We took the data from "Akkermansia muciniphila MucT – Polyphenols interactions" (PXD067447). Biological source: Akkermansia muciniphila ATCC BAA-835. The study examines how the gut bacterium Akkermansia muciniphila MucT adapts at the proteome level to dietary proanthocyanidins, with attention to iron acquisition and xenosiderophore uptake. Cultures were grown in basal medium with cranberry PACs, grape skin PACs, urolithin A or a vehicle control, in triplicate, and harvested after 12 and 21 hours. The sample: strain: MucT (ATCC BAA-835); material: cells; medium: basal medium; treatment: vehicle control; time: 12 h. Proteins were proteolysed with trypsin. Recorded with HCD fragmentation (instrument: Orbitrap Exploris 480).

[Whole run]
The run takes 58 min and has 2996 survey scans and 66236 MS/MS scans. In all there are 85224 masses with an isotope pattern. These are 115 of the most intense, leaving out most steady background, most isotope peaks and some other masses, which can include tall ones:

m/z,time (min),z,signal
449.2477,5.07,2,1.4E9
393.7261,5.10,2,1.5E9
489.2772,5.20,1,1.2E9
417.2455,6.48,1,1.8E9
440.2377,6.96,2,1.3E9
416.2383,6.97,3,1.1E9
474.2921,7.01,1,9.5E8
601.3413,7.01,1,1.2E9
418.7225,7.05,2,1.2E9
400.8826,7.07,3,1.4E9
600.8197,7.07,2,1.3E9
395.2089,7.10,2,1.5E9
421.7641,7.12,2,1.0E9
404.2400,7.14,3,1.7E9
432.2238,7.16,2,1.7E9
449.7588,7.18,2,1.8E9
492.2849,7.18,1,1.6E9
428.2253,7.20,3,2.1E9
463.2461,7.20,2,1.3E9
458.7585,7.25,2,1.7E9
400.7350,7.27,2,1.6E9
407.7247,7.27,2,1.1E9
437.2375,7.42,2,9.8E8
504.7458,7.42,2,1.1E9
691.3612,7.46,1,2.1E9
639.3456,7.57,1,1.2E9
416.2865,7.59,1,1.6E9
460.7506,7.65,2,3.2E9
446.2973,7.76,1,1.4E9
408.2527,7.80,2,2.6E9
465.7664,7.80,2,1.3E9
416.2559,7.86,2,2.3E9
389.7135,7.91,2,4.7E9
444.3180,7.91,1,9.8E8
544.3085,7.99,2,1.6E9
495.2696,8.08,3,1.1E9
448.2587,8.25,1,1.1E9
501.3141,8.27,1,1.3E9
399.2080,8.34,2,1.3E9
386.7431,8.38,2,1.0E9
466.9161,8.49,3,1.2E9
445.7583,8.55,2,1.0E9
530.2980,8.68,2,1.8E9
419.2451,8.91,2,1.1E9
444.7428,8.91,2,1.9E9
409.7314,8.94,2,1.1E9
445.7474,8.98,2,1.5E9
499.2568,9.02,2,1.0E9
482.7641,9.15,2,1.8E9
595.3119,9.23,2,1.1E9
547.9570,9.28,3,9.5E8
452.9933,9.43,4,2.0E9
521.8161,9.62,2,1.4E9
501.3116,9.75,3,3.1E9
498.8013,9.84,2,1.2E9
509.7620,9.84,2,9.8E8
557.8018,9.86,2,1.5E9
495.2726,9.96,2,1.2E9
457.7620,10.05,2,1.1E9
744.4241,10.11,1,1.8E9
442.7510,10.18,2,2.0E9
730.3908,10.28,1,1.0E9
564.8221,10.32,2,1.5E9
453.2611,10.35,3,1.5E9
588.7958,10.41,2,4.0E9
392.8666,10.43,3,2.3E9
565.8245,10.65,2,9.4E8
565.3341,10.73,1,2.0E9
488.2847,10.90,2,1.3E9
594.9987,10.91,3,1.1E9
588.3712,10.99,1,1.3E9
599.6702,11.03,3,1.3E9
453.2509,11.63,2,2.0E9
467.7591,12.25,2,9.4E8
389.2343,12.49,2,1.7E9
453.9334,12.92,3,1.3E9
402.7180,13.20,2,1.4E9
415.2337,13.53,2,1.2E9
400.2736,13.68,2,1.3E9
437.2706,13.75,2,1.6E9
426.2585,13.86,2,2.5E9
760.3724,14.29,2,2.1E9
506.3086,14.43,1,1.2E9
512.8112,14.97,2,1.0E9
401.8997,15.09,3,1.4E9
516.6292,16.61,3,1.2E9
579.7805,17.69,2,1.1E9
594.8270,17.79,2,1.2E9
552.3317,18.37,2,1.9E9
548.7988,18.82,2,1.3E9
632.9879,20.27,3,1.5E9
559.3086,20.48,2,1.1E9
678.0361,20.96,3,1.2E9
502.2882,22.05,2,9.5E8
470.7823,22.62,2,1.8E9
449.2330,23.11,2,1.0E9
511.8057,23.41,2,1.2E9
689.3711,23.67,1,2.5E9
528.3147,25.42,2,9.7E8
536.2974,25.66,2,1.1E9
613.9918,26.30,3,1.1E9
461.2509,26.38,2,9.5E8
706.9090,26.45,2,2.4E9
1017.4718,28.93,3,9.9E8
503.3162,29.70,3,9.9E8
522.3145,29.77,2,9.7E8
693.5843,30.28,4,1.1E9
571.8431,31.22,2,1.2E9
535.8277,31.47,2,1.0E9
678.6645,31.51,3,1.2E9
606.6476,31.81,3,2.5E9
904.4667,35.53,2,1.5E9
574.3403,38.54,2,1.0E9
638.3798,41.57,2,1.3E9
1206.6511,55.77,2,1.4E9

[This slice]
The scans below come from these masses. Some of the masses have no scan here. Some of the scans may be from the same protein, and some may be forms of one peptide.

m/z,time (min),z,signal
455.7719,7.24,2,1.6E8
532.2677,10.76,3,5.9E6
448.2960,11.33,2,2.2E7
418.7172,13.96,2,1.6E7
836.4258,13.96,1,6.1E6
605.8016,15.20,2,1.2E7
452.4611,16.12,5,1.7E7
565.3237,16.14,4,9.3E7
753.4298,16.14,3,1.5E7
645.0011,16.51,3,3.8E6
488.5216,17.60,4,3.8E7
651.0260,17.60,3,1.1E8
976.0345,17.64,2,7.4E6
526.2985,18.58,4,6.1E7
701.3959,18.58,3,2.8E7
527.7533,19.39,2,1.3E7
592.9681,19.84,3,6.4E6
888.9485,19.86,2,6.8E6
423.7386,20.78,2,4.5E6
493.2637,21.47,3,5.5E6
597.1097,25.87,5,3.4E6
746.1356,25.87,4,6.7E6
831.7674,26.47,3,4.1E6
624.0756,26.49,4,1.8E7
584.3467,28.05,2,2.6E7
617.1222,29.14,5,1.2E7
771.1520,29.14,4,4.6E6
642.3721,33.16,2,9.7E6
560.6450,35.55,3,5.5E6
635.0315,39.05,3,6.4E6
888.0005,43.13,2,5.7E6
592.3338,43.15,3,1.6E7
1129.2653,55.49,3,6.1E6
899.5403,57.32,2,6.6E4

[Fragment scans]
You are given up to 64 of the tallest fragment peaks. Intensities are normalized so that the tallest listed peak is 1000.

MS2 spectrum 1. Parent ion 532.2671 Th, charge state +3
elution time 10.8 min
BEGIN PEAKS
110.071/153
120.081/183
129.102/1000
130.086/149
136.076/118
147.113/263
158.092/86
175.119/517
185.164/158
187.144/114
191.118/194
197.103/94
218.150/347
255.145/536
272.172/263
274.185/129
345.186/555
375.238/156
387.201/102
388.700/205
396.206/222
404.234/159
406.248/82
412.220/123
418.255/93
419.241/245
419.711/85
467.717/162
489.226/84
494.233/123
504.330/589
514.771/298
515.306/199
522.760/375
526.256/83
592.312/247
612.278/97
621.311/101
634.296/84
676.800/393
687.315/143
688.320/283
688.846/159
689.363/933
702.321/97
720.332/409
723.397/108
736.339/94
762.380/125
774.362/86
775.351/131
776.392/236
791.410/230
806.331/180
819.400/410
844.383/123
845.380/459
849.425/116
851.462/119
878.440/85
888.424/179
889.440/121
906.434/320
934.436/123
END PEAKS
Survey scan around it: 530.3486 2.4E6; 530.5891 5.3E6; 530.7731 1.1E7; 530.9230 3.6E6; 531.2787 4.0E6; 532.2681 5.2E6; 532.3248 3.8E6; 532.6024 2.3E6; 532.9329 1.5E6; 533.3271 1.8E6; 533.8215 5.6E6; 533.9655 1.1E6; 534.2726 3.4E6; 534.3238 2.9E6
Ion assignments: y1+ = 147.113, y3+ = 406.248, y5+ = 592.312, y6+ = 689.363, y6++ = 345.186, y7+ = 776.392, y7++ = 388.700, y12++ = 688.846, y13++ = 762.380, b6+ = 720.332, b7+ = 819.400, b8+ = 906.434, y1-H2O+ = 129.102, y1-NH3+ = 130.086, b6-H2O+ = 702.321, b8-H2O+ = 888.424, a2+ = 191.118, a7+ = 791.410, a8+ = 878.440, internal-PGEK = 412.220, imm. F = 120.081
Sequence: AFERESVSPGEKMK (99%)
Source protein: Protein serine/threonine phosphatase (Amuc_0616, B2UPH6)

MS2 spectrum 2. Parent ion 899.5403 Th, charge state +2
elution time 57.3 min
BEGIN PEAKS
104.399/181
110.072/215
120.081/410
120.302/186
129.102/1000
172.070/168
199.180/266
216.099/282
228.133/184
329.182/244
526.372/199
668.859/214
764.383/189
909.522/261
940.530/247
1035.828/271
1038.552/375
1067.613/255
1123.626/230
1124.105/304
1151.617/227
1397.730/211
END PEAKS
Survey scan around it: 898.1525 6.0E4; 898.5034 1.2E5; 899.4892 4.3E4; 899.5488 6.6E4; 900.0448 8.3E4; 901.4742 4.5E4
Ion assignments: -
Sequence: unassigned

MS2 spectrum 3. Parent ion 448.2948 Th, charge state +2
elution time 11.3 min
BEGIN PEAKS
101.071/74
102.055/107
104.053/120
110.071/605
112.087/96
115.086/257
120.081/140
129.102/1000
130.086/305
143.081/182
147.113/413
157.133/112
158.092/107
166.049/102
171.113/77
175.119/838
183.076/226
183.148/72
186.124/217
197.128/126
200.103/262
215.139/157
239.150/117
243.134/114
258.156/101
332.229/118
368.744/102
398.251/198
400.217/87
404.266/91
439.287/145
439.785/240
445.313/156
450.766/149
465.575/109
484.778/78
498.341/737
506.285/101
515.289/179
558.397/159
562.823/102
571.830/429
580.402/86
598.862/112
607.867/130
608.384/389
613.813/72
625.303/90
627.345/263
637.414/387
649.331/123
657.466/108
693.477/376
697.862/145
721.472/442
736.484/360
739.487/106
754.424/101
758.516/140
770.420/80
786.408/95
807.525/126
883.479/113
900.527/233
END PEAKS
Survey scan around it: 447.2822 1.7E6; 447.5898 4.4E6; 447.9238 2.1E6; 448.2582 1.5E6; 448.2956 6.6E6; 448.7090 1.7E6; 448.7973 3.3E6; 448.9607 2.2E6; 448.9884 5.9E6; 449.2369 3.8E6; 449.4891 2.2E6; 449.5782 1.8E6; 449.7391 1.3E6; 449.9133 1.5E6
Ion assignments: y1+ = 175.119, y4+ = 498.341, b2+ = 143.081, b4+ = 398.251, b6+ = 608.384, b7+ = 721.472, y1-NH3+ = 158.092, y5-NH3+ = 637.414, y6-NH3+ = 736.484, y6-NH3++ = 368.744, y7-NH3+ = 807.525, y7-NH3++ = 404.266, b5-H2O++ = 239.150, a2+ = 115.086, a7+ = 693.477, prec-H2O++ = 439.287, prec-NH3++ = 439.785, imm. R-NH3 = 112.087
Sequence: AAVRPIIR (60%)
Source protein: FAD dependent oxidoreductase (Amuc_0786, B2UQ85), if the peptide is right
Further peaks fit a co-eluting peptide: KTAFHTVILGKK/3 at m/z 448.28, with y1+ = 147.113, y3+ = 332.229, y4+ = 445.313, y5+ = 558.397, y6+ = 657.466, y7+ = 758.516

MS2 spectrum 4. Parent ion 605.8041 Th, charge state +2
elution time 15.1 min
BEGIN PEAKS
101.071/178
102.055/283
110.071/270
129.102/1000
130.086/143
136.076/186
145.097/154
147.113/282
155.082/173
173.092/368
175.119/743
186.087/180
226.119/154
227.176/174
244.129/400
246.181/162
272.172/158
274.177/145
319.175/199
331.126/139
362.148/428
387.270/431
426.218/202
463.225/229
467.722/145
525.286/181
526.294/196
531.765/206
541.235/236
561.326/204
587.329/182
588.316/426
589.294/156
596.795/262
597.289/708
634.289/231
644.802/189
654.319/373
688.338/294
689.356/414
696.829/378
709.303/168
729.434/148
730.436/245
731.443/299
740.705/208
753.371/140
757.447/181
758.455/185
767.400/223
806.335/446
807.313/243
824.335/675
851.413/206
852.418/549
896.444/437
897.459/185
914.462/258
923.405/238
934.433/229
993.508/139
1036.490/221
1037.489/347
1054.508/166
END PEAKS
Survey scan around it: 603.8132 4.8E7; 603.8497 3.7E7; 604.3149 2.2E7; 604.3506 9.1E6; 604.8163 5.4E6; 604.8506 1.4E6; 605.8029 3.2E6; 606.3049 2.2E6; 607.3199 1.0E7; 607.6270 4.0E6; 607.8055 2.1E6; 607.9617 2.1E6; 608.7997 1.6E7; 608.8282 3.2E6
Ion assignments: y1+ = 175.119, y3+ = 387.270, y9+ = 1054.508, b6+ = 709.303, b7+ = 824.335, b8+ = 923.405, b9+ = 1036.490, b7-NH3+ = 807.313, prec-H2O++ = 596.795, prec-NH3++ = 597.289, imm. Y = 136.076
Sequence: RYSGNMDVIR (99%)
Source protein: FAD dependent oxidoreductase (Amuc_0786, B2UQ85)
Further peaks fit a co-eluting peptide: EASDRILELSQDKKGDGNGSSGR/4 at m/z 605.55, with y5+ = 463.225, y7+ = 634.289, y9+ = 806.335, b8+ = 914.462, y10+ = 934.433

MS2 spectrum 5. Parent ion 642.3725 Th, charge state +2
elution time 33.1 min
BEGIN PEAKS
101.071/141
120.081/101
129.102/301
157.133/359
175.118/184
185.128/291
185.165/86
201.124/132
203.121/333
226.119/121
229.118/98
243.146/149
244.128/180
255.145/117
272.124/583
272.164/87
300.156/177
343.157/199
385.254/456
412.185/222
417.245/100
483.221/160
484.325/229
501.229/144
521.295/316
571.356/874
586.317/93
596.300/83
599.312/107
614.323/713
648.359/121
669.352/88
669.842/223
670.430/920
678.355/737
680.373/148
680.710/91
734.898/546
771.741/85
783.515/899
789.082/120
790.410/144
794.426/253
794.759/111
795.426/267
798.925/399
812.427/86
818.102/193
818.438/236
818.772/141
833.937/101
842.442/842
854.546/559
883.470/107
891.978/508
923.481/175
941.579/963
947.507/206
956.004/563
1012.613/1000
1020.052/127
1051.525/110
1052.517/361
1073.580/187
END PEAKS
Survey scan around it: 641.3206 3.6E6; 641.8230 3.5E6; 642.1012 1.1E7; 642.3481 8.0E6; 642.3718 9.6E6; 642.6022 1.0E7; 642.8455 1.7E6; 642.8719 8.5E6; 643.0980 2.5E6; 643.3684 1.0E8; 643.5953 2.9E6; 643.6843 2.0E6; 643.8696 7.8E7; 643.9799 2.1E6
Ion assignments: y1+ = 175.118, y3+ = 385.254, y4+ = 484.325, y5+ = 571.356, y6+ = 670.430, y7+ = 783.515, y8+ = 854.546, y9+ = 941.579, y10+ = 1012.613, b3+ = 272.124, b4+ = 343.157, b6+ = 501.229, b7+ = 614.323, b5-H2O+ = 412.185, b6-H2O+ = 483.221, b7-H2O+ = 596.300, a3+ = 244.128, a7+ = 586.317, internal-AL-CO = 157.133, internal-AL = 185.128
Sequence: DGVASALVSVPLR (99%)
Source protein: Peptidase M42 family protein (Amuc_0537, B2UP05)

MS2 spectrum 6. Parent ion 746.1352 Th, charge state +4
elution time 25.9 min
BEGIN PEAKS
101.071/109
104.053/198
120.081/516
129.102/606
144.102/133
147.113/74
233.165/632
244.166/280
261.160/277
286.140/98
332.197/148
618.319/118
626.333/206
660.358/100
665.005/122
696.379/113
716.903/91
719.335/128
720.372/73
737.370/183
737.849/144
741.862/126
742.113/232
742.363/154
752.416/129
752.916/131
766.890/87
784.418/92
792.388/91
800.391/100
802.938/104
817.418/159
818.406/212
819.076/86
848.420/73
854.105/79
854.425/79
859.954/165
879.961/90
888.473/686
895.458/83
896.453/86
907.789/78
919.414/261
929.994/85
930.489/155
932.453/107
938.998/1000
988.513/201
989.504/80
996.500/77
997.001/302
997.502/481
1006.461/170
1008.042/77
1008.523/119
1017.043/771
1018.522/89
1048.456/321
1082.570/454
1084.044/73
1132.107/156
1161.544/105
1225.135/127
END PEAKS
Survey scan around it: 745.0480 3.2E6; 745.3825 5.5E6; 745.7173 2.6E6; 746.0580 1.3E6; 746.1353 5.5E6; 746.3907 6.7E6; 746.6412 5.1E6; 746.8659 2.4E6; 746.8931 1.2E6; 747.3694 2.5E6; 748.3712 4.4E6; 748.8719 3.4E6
Ion assignments: y1+ = 147.113, y2+ = 244.166, y7+ = 784.418, y11++ = 660.358, y12++ = 716.903, y13++ = 752.416, y14++ = 802.938, y15++ = 859.954, y16++ = 888.473, y17++ = 938.998, y17+++ = 626.333, y19++ = 1017.043, y20++ = 1082.570, y21++ = 1132.107, y23++ = 1225.135, y26+++ = 907.789, b2+ = 261.160, b7+ = 719.335, b8+ = 818.406, b10+ = 1006.461, y1-H2O+ = 129.102, y8-H2O+ = 895.458, y16-NH3++ = 879.961, y17-H2O++ = 929.994, y17-NH3++ = 930.489, y19-H2O++ = 1008.042, y19-NH3++ = 1008.523, b8-H2O+ = 800.391, a2+ = 233.165, internal-GEV = 286.140, imm. Q = 101.071, imm. M = 104.053, imm. F = 120.081, y13++ iso1 = 752.916
Sequence: FLGSQGEVMGVTGNTAIHLREPGEKEPK (99%)
Source protein: Peptidase M42 family protein (Amuc_0537, B2UP05)

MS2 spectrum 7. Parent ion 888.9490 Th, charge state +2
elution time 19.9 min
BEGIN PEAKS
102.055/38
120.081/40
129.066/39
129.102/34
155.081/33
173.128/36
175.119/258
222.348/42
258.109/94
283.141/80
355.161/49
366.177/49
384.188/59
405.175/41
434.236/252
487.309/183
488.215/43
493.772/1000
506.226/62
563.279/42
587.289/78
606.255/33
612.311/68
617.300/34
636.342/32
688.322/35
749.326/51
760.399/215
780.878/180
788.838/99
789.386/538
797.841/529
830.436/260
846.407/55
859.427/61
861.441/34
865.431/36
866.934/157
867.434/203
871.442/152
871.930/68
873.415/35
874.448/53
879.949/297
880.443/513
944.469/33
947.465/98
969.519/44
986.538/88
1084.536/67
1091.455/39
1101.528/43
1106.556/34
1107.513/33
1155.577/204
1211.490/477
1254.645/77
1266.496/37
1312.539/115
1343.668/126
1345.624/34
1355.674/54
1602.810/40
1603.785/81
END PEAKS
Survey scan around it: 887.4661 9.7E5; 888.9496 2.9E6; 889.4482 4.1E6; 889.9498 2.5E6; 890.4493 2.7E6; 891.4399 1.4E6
Ion assignments: y1+ = 175.119, y4+ = 434.236, y5+ = 563.279, y8+ = 830.436, y9+ = 986.538, y9++ = 493.772, y12++ = 636.342, y14++ = 760.399, b2+ = 129.066, b3+ = 258.109, b4+ = 405.175, b5+ = 506.226, b9+ = 947.465, b13+ = 1343.668, y9-NH3+ = 969.519, y10-NH3+ = 1084.536, y11-NH3+ = 1155.577, y12-NH3+ = 1254.645, b5-H2O+ = 488.215, b6-H2O+ = 587.289, prec-H2O++ = 879.949, imm. E = 102.055, imm. F = 120.081, prec-H2O++ iso1 = 880.443
Sequence: GAEFTVADRPVAETASR (99%)
Source protein: FAD dependent oxidoreductase (Amuc_0786, B2UQ85)

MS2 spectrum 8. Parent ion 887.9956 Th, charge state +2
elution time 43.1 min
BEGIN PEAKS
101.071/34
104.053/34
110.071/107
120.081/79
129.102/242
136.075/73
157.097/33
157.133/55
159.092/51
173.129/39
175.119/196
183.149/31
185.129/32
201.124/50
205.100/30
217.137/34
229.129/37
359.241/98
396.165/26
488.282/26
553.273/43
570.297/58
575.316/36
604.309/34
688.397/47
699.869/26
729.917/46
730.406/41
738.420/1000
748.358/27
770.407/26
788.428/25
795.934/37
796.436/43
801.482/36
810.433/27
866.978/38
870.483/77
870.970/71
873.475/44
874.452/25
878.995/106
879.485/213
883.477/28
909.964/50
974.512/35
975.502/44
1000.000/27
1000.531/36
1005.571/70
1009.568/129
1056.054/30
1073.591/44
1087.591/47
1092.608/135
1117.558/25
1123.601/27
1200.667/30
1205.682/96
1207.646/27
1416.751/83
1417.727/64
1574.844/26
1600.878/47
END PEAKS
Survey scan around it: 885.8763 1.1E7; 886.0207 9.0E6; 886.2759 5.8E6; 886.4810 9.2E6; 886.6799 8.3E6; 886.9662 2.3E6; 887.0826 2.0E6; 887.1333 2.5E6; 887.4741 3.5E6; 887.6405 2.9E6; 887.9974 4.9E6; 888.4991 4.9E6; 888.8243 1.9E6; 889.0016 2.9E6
Ion assignments: y1+ = 175.119, y3+ = 359.241, y4+ = 488.282, y5+ = 575.316, y6+ = 688.397, y7+ = 801.482, y9+ = 1005.571, y10+ = 1092.608, y11+ = 1205.682, y13++ = 738.420, y14++ = 795.934, b2+ = 185.129, b5+ = 570.297, b7+ = 770.407, b9+ = 974.512, b10+ = 1087.591, b11+ = 1200.667, b13+ = 1416.751, b15+ = 1600.878, y2-NH3+ = 229.129, y13-NH3++ = 729.917, b5-NH3+ = 553.273, b13-H2O++ = 699.869, a2+ = 157.133, prec-H2O++ = 878.995, prec-NH3++ = 879.485, internal-LS-CO = 173.129, internal-LS = 201.124, imm. F = 120.081, y14++ iso1 = 796.436
Sequence: ALDNRLSGFILSEIAR (99%)
Source protein: Peptidase M42 family protein (Amuc_0537, B2UP05)

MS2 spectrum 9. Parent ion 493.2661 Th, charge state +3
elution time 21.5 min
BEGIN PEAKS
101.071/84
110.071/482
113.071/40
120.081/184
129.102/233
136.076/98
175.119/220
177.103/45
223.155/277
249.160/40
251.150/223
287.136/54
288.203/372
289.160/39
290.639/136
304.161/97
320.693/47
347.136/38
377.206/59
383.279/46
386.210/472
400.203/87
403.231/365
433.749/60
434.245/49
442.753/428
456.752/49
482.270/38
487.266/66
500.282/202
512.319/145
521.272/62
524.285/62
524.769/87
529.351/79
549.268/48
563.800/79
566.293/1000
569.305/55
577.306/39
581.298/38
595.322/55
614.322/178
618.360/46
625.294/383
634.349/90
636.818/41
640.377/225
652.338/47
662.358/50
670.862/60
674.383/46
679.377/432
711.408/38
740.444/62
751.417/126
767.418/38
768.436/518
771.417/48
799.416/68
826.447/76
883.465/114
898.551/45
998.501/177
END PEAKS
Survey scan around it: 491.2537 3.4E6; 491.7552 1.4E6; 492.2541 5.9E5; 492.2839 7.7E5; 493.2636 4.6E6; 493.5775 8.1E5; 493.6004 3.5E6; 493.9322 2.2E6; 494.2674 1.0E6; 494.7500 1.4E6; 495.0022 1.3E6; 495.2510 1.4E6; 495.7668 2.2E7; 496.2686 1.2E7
Ion assignments: y1+ = 175.119, y2+ = 304.161, y3+ = 403.231, y4+ = 566.293, y5+ = 679.377, y6+ = 826.447, y7+ = 883.465, y8+ = 998.501, y9++ = 563.800, y10++ = 614.322, y11++ = 670.862, b2+ = 251.150, b5+ = 595.322, b6+ = 652.338, b7+ = 799.416, b7++ = 400.203, b8++ = 456.752, y2-NH3+ = 287.136, y3-NH3+ = 386.210, y4-NH3+ = 549.268, y5-NH3+ = 662.358, b5-H2O+ = 577.306, b5-H2O++ = 289.160, a2+ = 223.155, a7+ = 771.417, prec-H2O+++ = 487.266, imm. H = 110.071, imm. F = 120.081, imm. Y = 136.076
Sequence: HITKDGFLYVER (99%)
Source protein: Peptidase M42 family protein (Amuc_0537, B2UP05)

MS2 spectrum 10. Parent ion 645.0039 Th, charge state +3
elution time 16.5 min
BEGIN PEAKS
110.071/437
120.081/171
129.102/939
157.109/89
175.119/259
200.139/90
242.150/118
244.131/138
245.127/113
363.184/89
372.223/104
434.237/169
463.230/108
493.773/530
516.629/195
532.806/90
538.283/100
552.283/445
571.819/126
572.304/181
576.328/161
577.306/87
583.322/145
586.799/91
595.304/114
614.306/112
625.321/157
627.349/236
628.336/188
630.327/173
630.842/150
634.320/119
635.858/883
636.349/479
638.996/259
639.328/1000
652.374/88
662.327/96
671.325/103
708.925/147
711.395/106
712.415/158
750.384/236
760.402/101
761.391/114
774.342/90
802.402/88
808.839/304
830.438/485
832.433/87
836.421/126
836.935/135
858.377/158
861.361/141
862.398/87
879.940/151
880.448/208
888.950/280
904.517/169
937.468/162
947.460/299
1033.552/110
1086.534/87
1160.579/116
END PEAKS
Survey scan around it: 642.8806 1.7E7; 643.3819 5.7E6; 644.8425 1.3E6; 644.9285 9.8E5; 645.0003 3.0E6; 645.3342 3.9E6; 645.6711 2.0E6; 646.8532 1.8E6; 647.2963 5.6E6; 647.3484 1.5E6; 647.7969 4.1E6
Against scan 7, this peptide measures about 156.11 Da heavier. Shared peaks include that scan's y1+, y4+, y8+, y9++ and y14++. Shifted by that mass: that scan's b5+ to 662.327 (b6+ here).
Ion assignments: y1+ = 175.119, y4+ = 434.237, y6+ = 634.320, y8+ = 830.438, y9++ = 493.773, y11++ = 586.799, y14++ = 760.402, y17++ = 888.950, b6+ = 662.327, b7+ = 761.391, b8+ = 832.433, b9+ = 947.460, b10++ = 552.283, b14++ = 750.384, b16++ = 836.421, b17++ = 879.940, y1-H2O+ = 157.109, y2-NH3+ = 245.127, b10-NH3+ = 1086.534, prec-H2O+++ = 638.996, prec-NH3+++ = 639.328, imm. F = 120.081, b17++ iso1 = 880.448
Sequence: RGAEFTVADRPVAETASR (99%)
Source protein: FAD dependent oxidoreductase (Amuc_0786, B2UQ85)

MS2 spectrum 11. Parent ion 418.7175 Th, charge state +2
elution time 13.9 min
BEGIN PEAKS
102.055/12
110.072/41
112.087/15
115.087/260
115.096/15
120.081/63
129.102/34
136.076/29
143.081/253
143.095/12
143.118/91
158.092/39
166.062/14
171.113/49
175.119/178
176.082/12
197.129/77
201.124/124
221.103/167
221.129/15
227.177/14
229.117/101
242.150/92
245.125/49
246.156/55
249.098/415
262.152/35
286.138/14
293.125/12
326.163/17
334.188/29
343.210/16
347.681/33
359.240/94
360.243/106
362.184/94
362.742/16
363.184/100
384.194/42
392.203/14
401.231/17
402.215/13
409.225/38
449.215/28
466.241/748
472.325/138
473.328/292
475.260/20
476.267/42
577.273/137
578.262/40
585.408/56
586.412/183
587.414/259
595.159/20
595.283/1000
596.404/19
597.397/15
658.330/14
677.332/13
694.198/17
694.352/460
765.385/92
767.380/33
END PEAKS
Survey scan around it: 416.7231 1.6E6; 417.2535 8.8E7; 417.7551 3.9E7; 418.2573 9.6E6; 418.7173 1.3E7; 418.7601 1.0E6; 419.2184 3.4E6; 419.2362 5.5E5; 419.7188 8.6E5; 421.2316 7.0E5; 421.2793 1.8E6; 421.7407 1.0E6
Ion assignments: y1+ = 175.119, y2+ = 262.152, y4+ = 466.241, y5+ = 595.283, y6+ = 694.352, y6++ = 347.681, y7+ = 765.385, b2+ = 143.081, b3+ = 242.150, y1-NH3+ = 158.092, y2-NH3+ = 245.125, y4-NH3+ = 449.215, y5-H2O+ = 577.273, y5-NH3+ = 578.262, y6-NH3+ = 677.332, a2+ = 115.087, internal-AV-CO = 143.118, internal-AV = 171.113, internal-VE-CO = 201.124, internal-VE = 229.117, internal-VEG = 286.138, imm. E = 102.055, imm. R-NH3 = 112.087, imm. F = 120.081
Sequence: AAVEGFSR (99%)
Source protein: Protein serine/threonine phosphatase (Amuc_0616, B2UPH6)

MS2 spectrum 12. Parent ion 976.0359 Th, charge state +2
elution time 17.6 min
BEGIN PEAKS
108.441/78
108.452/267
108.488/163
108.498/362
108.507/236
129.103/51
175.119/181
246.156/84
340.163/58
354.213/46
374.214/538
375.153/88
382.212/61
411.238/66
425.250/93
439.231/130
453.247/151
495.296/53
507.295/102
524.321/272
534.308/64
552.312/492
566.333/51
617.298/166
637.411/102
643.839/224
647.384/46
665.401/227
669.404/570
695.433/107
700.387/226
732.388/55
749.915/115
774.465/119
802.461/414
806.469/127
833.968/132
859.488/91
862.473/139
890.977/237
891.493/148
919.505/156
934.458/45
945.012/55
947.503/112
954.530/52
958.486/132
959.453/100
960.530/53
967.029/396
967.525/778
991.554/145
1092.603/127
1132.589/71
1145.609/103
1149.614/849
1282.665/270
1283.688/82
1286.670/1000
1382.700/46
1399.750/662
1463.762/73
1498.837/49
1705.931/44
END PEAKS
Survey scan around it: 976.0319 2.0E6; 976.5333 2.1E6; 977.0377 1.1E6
Ion assignments: y1+ = 175.119, y2+ = 246.156, y6+ = 669.404, y7+ = 806.469, y9+ = 991.554, y10+ = 1092.603, y11+ = 1149.614, y12+ = 1286.670, y12++ = 643.839, y13+ = 1399.750, y13++ = 700.387, y14+ = 1498.837, y14++ = 749.915, y16++ = 833.968, y17++ = 862.473, y18++ = 890.977, y19++ = 919.505, b5+ = 382.212, b6+ = 453.247, b7+ = 552.312, b8+ = 665.401, b9+ = 802.461, b10+ = 859.488, b11+ = 960.530, b13+ = 1145.609, b14+ = 1282.665, b18+ = 1705.931, y11-NH3+ = 1132.589, b7-H2O+ = 534.308, b8-H2O+ = 647.384, a5+ = 354.213, a6+ = 425.250, a7+ = 524.321, a9+ = 774.465, prec-H2O++ = 967.029, prec-NH3++ = 967.525, internal-PNLVA = 495.296
Sequence: LGGGPAVIHGTANHPNLVAR (99%)
Source protein: Peptidase M42 family protein (Amuc_0537, B2UP05)

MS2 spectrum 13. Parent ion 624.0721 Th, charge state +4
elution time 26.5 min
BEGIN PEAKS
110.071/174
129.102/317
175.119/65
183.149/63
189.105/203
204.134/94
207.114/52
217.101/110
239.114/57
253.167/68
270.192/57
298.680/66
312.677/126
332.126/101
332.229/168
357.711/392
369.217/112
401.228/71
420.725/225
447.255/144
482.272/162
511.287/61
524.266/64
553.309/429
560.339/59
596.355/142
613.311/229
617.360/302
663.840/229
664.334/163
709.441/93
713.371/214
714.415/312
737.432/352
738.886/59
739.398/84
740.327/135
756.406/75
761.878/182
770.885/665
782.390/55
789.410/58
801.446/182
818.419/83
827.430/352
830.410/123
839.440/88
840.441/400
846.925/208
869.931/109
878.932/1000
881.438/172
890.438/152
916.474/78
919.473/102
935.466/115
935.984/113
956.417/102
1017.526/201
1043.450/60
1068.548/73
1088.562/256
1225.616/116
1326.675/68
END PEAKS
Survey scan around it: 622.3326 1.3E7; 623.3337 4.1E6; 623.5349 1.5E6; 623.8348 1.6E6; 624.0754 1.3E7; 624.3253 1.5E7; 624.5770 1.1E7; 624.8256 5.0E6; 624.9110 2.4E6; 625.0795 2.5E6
Ion assignments: y2+ = 204.134, y3+ = 332.229, y4+ = 447.255, y5+ = 560.339, y6+ = 617.360, y7+ = 714.415, y7++ = 357.711, y8+ = 801.446, y8++ = 401.228, y9+ = 916.474, y10+ = 1017.526, y11+ = 1088.562, y12+ = 1225.616, y12++ = 613.311, y13+ = 1326.675, y13++ = 663.840, y14++ = 713.371, y15++ = 770.885, y16++ = 827.430, y17++ = 878.932, y18++ = 935.466, b2+ = 270.192, b4+ = 482.272, b5+ = 553.309, b6++ = 312.677, b7+ = 737.432, b7++ = 369.217, b8+ = 840.441, b8++ = 420.725, b10+ = 1068.548, b14++ = 738.886, b15++ = 789.410, b16++ = 846.925, b17++ = 890.438, y1-H2O+ = 129.102, y15-H2O++ = 761.878, y16-H2O++ = 818.419, y17-H2O++ = 869.931, b2-NH3+ = 253.167, b3-H2O++ = 175.119, b17-H2O++ = 881.438, a7+ = 709.441, internal-IC-CO = 189.105, internal-IC = 217.101, internal-TH = 239.114, internal-CID = 332.126, internal-PGLDK = 511.287, imm. H = 110.071
Sequence: LRPDAAICIDVTHATDSPGLDKGK (90%)
Source protein: Peptidase M42 family protein (Amuc_0537, B2UP05)

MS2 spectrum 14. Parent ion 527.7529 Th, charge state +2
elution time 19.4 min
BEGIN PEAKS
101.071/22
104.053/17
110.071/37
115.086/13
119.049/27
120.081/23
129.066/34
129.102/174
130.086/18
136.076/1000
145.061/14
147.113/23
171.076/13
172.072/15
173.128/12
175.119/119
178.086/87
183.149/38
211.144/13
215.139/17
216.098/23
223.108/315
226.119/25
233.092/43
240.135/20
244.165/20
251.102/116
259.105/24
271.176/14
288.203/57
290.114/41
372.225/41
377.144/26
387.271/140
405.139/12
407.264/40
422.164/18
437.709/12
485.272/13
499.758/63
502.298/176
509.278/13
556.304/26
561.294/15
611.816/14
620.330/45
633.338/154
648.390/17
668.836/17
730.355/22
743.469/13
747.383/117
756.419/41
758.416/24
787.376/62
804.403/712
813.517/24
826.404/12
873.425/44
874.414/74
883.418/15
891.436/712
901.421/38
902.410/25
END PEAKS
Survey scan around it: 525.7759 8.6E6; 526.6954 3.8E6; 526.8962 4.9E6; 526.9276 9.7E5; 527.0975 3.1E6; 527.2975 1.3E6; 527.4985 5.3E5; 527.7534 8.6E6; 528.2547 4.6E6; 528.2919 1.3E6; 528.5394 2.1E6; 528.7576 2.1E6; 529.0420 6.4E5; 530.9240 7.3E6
Ion assignments: y1+ = 175.119, y2+ = 288.203, y3+ = 387.271, y4+ = 502.298, y5+ = 633.338, y6+ = 747.383, y7+ = 804.403, y8+ = 891.436, b2+ = 251.102, b4+ = 422.164, y2-NH3+ = 271.176, y4-NH3+ = 485.272, y6-NH3+ = 730.355, y7-NH3+ = 787.376, y8-H2O+ = 873.425, y8-NH3+ = 874.414, y8-NH3++ = 437.709, b2-H2O+ = 233.092, b3-H2O+ = 290.114, b4-NH3+ = 405.139, a2+ = 223.108, internal-SG = 145.061, internal-GN = 172.072, internal-SGN = 259.105, imm. M = 104.053, imm. Y = 136.076
Sequence: YSGNMDVIR (99%)
Source protein: FAD dependent oxidoreductase (Amuc_0786, B2UQ85)

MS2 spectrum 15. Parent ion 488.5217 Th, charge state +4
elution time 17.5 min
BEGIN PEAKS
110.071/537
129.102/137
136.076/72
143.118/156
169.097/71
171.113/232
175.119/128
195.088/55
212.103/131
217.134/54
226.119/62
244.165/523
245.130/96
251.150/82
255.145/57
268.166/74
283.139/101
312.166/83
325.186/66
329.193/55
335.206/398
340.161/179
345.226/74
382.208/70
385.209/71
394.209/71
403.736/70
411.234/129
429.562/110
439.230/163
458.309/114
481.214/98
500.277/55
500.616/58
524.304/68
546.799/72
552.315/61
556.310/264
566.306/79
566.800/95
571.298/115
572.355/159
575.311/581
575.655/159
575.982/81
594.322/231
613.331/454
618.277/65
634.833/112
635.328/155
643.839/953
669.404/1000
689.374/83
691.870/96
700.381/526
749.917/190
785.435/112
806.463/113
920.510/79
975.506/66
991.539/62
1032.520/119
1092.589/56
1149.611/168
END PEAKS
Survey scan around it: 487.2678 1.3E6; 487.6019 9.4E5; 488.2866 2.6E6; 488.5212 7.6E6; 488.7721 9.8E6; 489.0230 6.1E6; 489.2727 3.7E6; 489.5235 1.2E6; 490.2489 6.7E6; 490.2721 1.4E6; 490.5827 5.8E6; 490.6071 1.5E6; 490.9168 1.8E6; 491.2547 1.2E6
The same neutral mass as scan 12, at another charge and at about the same time. The peaks in common include scan 12's y6+, y7+, y9+, y10+, y11+, y12++, y13++ and y14++.
Ion assignments: y1+ = 175.119, y3+ = 345.226, y4+ = 458.309, y5+ = 572.355, y6+ = 669.404, y6++ = 335.206, y7+ = 806.463, y7++ = 403.736, y8+ = 920.510, y9+ = 991.539, y10+ = 1092.589, y10++ = 546.799, y11+ = 1149.611, y11++ = 575.311, y12++ = 643.839, y12+++ = 429.562, y13++ = 700.381, y14++ = 749.917, y14+++ = 500.277, y15++ = 785.435, y16+++ = 556.310, y18+++ = 594.322, y19+++ = 613.331, b2+ = 171.113, b5+ = 382.208, b7+ = 552.315, y11-H2O++ = 566.306, y11-NH3++ = 566.800, y12-H2O++ = 634.833, y12-NH3++ = 635.328, y13-NH3++ = 691.870, a2+ = 143.118, internal-PA = 169.097, internal-HG = 195.088, internal-PN = 212.103, internal-GPA = 226.119, internal-IH = 251.150, internal-PAV = 268.166, internal-GGPA = 283.139, internal-PNL = 325.186, imm. H = 110.071, y14+++ iso1 = 500.616
Sequence: LGGGPAVIHGTANHPNLVAR (99%)
Source protein: Peptidase M42 family protein (Amuc_0537, B2UP05)

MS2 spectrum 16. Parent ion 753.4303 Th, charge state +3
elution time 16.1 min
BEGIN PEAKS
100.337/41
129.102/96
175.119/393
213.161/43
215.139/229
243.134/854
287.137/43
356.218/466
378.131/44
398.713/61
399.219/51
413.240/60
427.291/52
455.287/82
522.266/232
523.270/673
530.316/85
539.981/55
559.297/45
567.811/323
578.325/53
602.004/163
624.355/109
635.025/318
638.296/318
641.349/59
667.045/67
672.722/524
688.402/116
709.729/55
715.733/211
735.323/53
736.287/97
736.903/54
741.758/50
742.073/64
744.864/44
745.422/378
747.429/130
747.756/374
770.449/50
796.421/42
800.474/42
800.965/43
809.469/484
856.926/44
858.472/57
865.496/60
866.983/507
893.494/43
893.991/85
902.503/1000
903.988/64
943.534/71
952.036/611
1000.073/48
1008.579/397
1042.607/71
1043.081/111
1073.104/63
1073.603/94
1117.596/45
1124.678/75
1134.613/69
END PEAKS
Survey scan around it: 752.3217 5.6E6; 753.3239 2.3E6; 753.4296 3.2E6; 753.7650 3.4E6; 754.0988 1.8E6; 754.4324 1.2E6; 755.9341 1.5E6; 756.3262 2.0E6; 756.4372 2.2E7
Ion assignments: y1+ = 175.119, y5+ = 530.316, y7+ = 796.421, y7++ = 398.713, y10+ = 1134.613, y10++ = 567.811, y11++ = 624.355, y12++ = 688.402, y13++ = 745.422, y14++ = 809.469, y15++ = 866.983, y16++ = 902.503, y17++ = 952.036, y17+++ = 635.025, y18++ = 1008.579, y18+++ = 672.722, y19++ = 1073.104, y19+++ = 715.733, b2+ = 243.134, b3+ = 356.218, b4+ = 455.287, b6+ = 641.349, b10+ = 1124.678, y10-NH3+ = 1117.596, y10-NH3++ = 559.297, y13-NH3++ = 736.903, y15-NH3++ = 858.472, y16-H2O++ = 893.494, y16-NH3++ = 893.991, y18-NH3++ = 1000.073, a2+ = 215.139, a4+ = 427.291, prec-H2O+++ = 747.429, prec-NH3+++ = 747.756, internal-IV = 213.161, internal-EIVA = 413.240, y19++ iso1 = 1073.603
Sequence: LEIVADKNKIPLQHEAAGRR (99%)
Source protein: Peptidase M42 family protein (Amuc_0537, B2UP05)

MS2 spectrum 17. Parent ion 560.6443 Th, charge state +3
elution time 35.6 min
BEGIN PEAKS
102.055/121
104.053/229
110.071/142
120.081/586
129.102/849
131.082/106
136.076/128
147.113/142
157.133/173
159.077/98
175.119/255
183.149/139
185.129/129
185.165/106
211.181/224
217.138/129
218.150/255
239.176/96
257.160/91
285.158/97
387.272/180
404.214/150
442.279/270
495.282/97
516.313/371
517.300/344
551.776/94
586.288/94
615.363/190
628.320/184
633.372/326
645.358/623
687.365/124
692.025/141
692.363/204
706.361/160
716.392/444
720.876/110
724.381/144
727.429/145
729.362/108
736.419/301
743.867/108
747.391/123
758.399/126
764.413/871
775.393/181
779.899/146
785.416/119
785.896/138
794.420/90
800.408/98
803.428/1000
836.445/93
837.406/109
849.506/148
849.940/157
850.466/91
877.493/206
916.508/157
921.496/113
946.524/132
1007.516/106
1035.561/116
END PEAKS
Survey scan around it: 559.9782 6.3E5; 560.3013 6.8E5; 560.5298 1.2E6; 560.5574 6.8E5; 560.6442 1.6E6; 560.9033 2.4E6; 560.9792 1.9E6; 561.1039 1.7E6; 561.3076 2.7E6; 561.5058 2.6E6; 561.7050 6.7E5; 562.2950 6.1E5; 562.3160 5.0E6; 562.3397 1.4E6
Ion assignments: y1+ = 175.119, y3+ = 387.272, y4+ = 516.313, y5+ = 645.358, y6+ = 716.392, y7+ = 803.428, y8+ = 916.508, b5+ = 633.372, b6+ = 764.413, b7+ = 877.493, b9+ = 1035.561, y2-NH3+ = 257.160, y7-H2O+ = 785.416, b5-H2O+ = 615.363, b6-NH3+ = 747.391, b8-H2O+ = 946.524, a6+ = 736.419, a7+ = 849.506, internal-SA-CO = 131.082, internal-SA = 159.077, imm. E = 102.055, imm. M = 104.053, imm. Y = 136.076
Sequence: IRYLSMLSAEELVR (99%)
Source protein: Protein serine/threonine phosphatase (Amuc_0616, B2UPH6)
Further peaks fit a co-eluting peptide: GSRPMVFFANMGPLR/3 at m/z 560.62, with y4+ = 442.279, b6+ = 628.320, y6+ = 687.365, y7+ = 758.399, b7+ = 775.393

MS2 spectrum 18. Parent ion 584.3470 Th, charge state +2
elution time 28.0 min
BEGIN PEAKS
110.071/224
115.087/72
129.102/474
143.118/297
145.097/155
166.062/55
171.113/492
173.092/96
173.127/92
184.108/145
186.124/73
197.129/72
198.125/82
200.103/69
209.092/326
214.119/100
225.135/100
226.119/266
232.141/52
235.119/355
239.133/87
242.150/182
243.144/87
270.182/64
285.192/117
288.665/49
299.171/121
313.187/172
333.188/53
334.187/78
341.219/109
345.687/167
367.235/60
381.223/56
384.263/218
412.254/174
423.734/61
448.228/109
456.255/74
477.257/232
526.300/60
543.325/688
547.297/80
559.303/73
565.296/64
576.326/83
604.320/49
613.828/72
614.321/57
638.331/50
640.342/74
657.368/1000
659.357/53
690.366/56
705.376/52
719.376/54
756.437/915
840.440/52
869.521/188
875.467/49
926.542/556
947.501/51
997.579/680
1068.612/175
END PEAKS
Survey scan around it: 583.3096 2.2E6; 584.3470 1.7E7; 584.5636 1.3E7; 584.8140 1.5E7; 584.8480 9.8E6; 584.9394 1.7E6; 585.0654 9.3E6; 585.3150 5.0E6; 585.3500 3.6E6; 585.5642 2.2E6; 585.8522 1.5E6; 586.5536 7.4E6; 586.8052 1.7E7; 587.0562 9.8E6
Ion assignments: y2+ = 232.141, y3+ = 333.188, y5+ = 543.325, y6+ = 657.368, y7+ = 756.437, y8+ = 869.521, y9+ = 926.542, y10+ = 997.579, y11+ = 1068.612, b2+ = 171.113, b3+ = 242.150, b4+ = 299.171, b5+ = 412.254, y5-NH3+ = 526.300, y6-NH3+ = 640.342, a2+ = 143.118, a5+ = 384.263, internal-VN-CO = 186.124, internal-AAG = 200.103, internal-VN = 214.119, internal-GLV = 270.182, internal-AAGL = 313.187, internal-AGLV = 341.219
Sequence: VAAGLVNPLTGR (99%)
Source protein: FAD dependent oxidoreductase (Amuc_0786, B2UQ85)

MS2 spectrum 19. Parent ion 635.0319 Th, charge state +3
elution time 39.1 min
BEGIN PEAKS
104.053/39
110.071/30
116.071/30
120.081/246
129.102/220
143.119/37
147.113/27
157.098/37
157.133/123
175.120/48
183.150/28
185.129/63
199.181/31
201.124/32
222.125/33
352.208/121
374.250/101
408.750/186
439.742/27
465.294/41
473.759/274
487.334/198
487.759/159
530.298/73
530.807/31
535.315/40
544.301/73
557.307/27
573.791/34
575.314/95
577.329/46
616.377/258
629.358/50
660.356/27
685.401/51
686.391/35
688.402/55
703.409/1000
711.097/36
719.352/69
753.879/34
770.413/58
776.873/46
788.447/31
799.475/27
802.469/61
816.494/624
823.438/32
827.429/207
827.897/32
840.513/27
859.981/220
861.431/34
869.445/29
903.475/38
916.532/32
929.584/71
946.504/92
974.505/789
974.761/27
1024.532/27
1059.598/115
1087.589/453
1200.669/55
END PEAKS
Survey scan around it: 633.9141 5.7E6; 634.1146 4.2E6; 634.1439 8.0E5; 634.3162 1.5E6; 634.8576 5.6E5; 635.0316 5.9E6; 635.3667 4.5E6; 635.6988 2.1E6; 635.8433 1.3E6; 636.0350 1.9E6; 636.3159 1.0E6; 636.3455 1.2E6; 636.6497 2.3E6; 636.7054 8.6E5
Relative to scan 8, the neutral mass is about 128.10 Da heavier. The peaks in common include scan 8's b2+, b7+, b9+, b10+ and b11+. Shifted by that mass: scan 8's y3+ to 487.334 (y4+ here), y4+ to 616.377 (y5+ here), y5+ to 703.409 (y6+ here), y6+ to 816.494 (y7+ here), y7+ to 929.584 (y8+ here).
Ion assignments: y1+ = 147.113, y3+ = 374.250, y4+ = 487.334, y5+ = 616.377, y6+ = 703.409, y6++ = 352.208, y7+ = 816.494, y7++ = 408.750, y8+ = 929.584, y8++ = 465.294, y14++ = 802.469, y14+++ = 535.315, y15++ = 859.981, y16++ = 916.532, b2+ = 185.129, b7+ = 770.413, b8+ = 827.429, b9+ = 974.505, b9++ = 487.759, b10+ = 1087.589, b10++ = 544.301, b11+ = 1200.669, y1-H2O+ = 129.102, y6-H2O+ = 685.401, y7-NH3+ = 799.475, a2+ = 157.133, a9+ = 946.504, a10+ = 1059.598, prec-NH3+++ = 629.358, internal-LS = 201.124, imm. F = 120.081
Sequence: ALDNRLSGFILSEIARK (99%)
Source protein: Peptidase M42 family protein (Amuc_0537, B2UP05)

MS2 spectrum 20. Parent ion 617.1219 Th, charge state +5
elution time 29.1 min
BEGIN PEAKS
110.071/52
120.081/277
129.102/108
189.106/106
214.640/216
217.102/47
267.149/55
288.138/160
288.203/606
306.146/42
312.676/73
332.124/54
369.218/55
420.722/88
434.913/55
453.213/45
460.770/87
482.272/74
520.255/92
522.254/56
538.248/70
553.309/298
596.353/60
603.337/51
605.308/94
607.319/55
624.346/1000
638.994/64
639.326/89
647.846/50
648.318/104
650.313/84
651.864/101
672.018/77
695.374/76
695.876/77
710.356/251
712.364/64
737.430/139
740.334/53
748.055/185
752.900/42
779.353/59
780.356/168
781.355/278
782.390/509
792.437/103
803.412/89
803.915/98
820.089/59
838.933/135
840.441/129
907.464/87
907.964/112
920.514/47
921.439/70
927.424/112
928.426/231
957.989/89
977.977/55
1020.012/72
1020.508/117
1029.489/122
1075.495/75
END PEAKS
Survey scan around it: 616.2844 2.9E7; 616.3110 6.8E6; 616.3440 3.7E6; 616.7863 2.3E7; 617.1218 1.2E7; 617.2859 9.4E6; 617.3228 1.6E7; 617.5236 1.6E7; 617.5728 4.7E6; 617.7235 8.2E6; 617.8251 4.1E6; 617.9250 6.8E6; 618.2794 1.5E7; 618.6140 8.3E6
Against scan 13, this peptide measures about 588.31 Da heavier. Recurring here: that scan's b4+, b5+, b6++, b7+, b7++, b8+ and b8++. Shifted by that mass, divided by the ion's charge: that scan's y2+ to 792.437 (y7+ here), y7++ to 651.864 (y12++ here), y8++ to 695.374 (y13++ here), y12++ to 907.464 (y17++ here), y13++ to 957.989 (y18++ here).
Ion assignments: y2+ = 288.203, y5+ = 607.319, y7+ = 792.437, y8++ = 460.770, y11++ = 603.337, y12++ = 651.864, y12+++ = 434.913, y13++ = 695.374, y14++ = 752.900, y15++ = 803.412, y16++ = 838.933, y17++ = 907.464, y17+++ = 605.308, y18++ = 957.989, y18+++ = 638.994, y19+++ = 672.018, y20+++ = 710.356, y21+++ = 748.055, y22+++ = 782.390, y23+++ = 820.089, b4+ = 482.272, b5+ = 553.309, b6+ = 624.346, b6++ = 312.676, b7+ = 737.430, b7++ = 369.218, b8+ = 840.441, b8++ = 420.722, a6+ = 596.353, internal-IC-CO = 189.106, internal-IC = 217.102, internal-AIC = 288.138, imm. H = 110.071, imm. F = 120.081, y18+++ iso1 = 639.326, y13++ iso1 = 695.876, y15++ iso1 = 803.915, y17++ iso1 = 907.964
Sequence: LRPDAAICIDVTHATDSPGLDKGKFGDIR (99%)
Source protein: Peptidase M42 family protein (Amuc_0537, B2UP05)
Further peaks fit a co-eluting peptide: GTFFMQGCNVK/2 at m/z 616.28, with b3+ = 306.146, b4+ = 453.213, y5+ = 520.255, y6+ = 648.318, y7+ = 779.353

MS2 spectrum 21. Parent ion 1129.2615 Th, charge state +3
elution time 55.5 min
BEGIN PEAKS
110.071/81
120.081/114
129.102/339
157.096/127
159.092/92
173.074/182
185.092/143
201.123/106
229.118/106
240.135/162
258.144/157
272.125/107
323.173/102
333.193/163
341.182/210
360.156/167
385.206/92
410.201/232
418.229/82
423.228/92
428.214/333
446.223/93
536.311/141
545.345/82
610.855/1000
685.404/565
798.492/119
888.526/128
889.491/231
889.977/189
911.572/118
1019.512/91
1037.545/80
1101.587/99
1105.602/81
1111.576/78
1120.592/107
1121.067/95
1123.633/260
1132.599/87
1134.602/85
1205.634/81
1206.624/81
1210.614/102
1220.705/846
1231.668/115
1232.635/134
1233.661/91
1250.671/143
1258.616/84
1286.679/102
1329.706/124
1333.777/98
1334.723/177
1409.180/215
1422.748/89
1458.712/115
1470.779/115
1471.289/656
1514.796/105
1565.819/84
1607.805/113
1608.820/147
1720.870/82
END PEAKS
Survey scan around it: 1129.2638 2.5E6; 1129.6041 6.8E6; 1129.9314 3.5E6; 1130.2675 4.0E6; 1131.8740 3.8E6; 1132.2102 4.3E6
Ion assignments: y2+ = 333.193, y6+ = 685.404, y7+ = 798.492, y8+ = 911.572, y10+ = 1123.633, y11+ = 1220.705, y11++ = 610.855, y12+ = 1333.777, b2+ = 157.096, b3+ = 258.144, b5+ = 446.223, b30++ = 1470.779, y23-H2O++ = 1205.634, b3-H2O+ = 240.135, b4-H2O+ = 341.182, b5-H2O+ = 428.214, a2+ = 129.102, a5+ = 418.229, internal-SP = 185.092, internal-VT = 201.123, internal-DL = 229.118, internal-PPDLL = 536.311, imm. H = 110.071, imm. W = 159.092
Sequence: GVTTSPWSAAQLAGHLVCGTDLPPDLLPAALWK (90%)
Source protein: FAD dependent oxidoreductase (Amuc_0786, B2UQ85)

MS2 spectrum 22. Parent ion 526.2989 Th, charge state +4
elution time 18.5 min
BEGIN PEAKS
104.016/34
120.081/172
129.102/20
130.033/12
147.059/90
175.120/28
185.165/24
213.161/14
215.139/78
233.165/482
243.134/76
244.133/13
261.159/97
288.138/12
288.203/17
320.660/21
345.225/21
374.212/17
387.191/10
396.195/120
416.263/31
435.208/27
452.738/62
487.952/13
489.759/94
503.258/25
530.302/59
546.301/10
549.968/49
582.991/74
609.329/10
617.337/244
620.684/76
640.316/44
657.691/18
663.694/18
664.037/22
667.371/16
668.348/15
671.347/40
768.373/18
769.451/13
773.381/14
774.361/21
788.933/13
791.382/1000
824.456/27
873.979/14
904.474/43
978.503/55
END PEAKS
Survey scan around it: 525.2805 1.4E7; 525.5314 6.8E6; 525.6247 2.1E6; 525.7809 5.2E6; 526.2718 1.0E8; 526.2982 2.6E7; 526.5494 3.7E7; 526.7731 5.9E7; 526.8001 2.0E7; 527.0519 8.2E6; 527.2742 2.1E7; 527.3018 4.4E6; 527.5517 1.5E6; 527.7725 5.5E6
Compared with scan 16, this peptide measures about 156.10 Da lighter. Shared peaks include that scan's b2+ and y1+. Moved by the same mass, divided by the ion's charge: scan 16's y5+ to 374.212 (y4+ here), y7+ to 640.316 (y6+ here), y7++ to 320.660 (y6++ here), y10+ to 978.503 (y9+ here), y10++ to 489.759 (y9++ here).
Ion assignments: y1+ = 175.120, y4+ = 374.212, y5+ = 503.258, y6+ = 640.316, y6++ = 320.660, y7+ = 768.373, y9+ = 978.503, y9++ = 489.759, y10++ = 546.301, y12++ = 667.371, y13+++ = 487.952, y14++ = 788.933, y15++ = 824.456, y15+++ = 549.968, y16++ = 873.979, y16+++ = 582.991, y17+++ = 620.684, y18+++ = 663.694, b2+ = 243.134, b7+ = 769.451, a2+ = 215.139
Sequence: LEIVADKNKIPLQHEAAGR (99%)
Source protein: Peptidase M42 family protein (Amuc_0537, B2UP05)

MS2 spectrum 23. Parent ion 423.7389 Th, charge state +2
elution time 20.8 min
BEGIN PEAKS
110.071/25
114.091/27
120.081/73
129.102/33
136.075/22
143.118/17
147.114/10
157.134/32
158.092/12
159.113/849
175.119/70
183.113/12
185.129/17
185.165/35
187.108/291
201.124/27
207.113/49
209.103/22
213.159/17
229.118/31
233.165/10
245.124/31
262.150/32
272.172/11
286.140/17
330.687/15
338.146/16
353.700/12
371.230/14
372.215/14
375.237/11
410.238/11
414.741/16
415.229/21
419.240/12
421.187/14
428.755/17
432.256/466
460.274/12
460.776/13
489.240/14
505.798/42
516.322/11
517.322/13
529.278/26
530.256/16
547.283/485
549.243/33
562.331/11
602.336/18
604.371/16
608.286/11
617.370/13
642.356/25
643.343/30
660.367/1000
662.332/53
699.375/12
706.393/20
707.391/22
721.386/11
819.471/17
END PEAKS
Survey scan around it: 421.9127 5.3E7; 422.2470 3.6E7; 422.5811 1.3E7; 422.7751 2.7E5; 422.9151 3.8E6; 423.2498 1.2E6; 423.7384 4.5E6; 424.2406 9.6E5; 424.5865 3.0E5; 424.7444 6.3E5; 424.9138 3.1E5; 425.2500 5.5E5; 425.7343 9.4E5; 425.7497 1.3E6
Ion assignments: y1+ = 175.119, y2+ = 262.150, y3+ = 375.237, y4+ = 432.256, y5+ = 547.283, y6+ = 660.367, y6++ = 330.687, b2+ = 187.108, y1-NH3+ = 158.092, y2-NH3+ = 245.124, y5-H2O+ = 529.278, y5-NH3+ = 530.256, y6-H2O+ = 642.356, y6-NH3+ = 643.343, a2+ = 159.113, prec-NH3++ = 415.229, internal-IS-H2O = 183.113, internal-VL-CO = 185.165, internal-IS = 201.124, internal-VL = 213.159, internal-LD = 229.118, internal-LDG = 286.140
Sequence: SVLDGISR (99%)
Source protein: Protein serine/threonine phosphatase (Amuc_0616, B2UPH6)

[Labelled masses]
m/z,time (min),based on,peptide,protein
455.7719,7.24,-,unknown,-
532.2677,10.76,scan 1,AFERESVSPGEKMK,Protein serine/threonine phosphatase (B2UPH6)
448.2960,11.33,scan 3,AAVRPIIR (uncertain),"FAD dependent oxidoreductase (B2UQ85), if the peptide is right"
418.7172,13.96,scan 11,AAVEGFSR,Protein serine/threonine phosphatase (B2UPH6)
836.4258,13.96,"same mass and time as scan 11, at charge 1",AAVEGFSR,Protein serine/threonine phosphatase (B2UPH6)
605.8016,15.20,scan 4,RYSGNMDVIR,FAD dependent oxidoreductase (B2UQ85)
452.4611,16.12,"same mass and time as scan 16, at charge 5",LEIVADKNKIPLQHEAAGRR,Peptidase M42 family protein (B2UP05)
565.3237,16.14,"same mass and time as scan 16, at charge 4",LEIVADKNKIPLQHEAAGRR,Peptidase M42 family protein (B2UP05)
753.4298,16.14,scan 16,LEIVADKNKIPLQHEAAGRR,Peptidase M42 family protein (B2UP05)
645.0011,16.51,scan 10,RGAEFTVADRPVAETASR,FAD dependent oxidoreductase (B2UQ85)
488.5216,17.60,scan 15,LGGGPAVIHGTANHPNLVAR,Peptidase M42 family protein (B2UP05)
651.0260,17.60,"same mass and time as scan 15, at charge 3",LGGGPAVIHGTANHPNLVAR,Peptidase M42 family protein (B2UP05)
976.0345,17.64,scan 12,LGGGPAVIHGTANHPNLVAR,Peptidase M42 family protein (B2UP05)
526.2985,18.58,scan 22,LEIVADKNKIPLQHEAAGR,Peptidase M42 family protein (B2UP05)
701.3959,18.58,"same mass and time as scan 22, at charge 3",LEIVADKNKIPLQHEAAGR,Peptidase M42 family protein (B2UP05)
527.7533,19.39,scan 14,YSGNMDVIR,FAD dependent oxidoreductase (B2UQ85)
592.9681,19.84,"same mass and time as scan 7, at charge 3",GAEFTVADRPVAETASR,FAD dependent oxidoreductase (B2UQ85)
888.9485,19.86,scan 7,GAEFTVADRPVAETASR,FAD dependent oxidoreductase (B2UQ85)
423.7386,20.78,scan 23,SVLDGISR,Protein serine/threonine phosphatase (B2UPH6)
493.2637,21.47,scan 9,HITKDGFLYVER,Peptidase M42 family protein (B2UP05)
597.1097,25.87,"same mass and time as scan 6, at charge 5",FLGSQGEVMGVTGNTAIHLREPGEKEPK,Peptidase M42 family protein (B2UP05)
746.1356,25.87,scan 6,FLGSQGEVMGVTGNTAIHLREPGEKEPK,Peptidase M42 family protein (B2UP05)
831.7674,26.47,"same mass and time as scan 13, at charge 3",LRPDAAICIDVTHATDSPGLDKGK,Peptidase M42 family protein (B2UP05)
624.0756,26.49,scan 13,LRPDAAICIDVTHATDSPGLDKGK,Peptidase M42 family protein (B2UP05)
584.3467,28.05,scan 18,VAAGLVNPLTGR,FAD dependent oxidoreductase (B2UQ85)
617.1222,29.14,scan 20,LRPDAAICIDVTHATDSPGLDKGKFGDIR,Peptidase M42 family protein (B2UP05)
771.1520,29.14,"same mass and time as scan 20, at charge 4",LRPDAAICIDVTHATDSPGLDKGKFGDIR,Peptidase M42 family protein (B2UP05)
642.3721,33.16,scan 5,DGVASALVSVPLR,Peptidase M42 family protein (B2UP05)
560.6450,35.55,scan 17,IRYLSMLSAEELVR,Protein serine/threonine phosphatase (B2UPH6)
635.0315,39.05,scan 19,ALDNRLSGFILSEIARK,Peptidase M42 family protein (B2UP05)
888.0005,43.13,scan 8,ALDNRLSGFILSEIAR,Peptidase M42 family protein (B2UP05)
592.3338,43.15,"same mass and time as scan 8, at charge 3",ALDNRLSGFILSEIAR,Peptidase M42 family protein (B2UP05)
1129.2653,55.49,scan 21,GVTTSPWSAAQLAGHLVCGTDLPPDLLPAALWK,FAD dependent oxidoreductase (B2UQ85)
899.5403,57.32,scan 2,unknown,-

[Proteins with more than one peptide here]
- Scans 1, 11, 17 and 23: 4 peptides of Protein serine/threonine phosphatase (Amuc_0616, B2UPH6). These scans cover residues 61-82 and 219-240 of its 259 residues.
- Scans 4, 7, 10, 14, 18 and 21: 6 peptides of FAD dependent oxidoreductase (Amuc_0786, B2UQ85). These scans cover residues 22-51, 270-279 and 314-346 of its 346 residues. Scan 3 may belong here too.
- Scans 5, 6, 8, 9, 12, 13, 15, 16, 19, 20 and 22: 10 peptides of Peptidase M42 family protein (Amuc_0537, B2UP05). These scans cover residues 79-90, 106-133, 178-194, 228-296 and 309-321 of its 359 residues.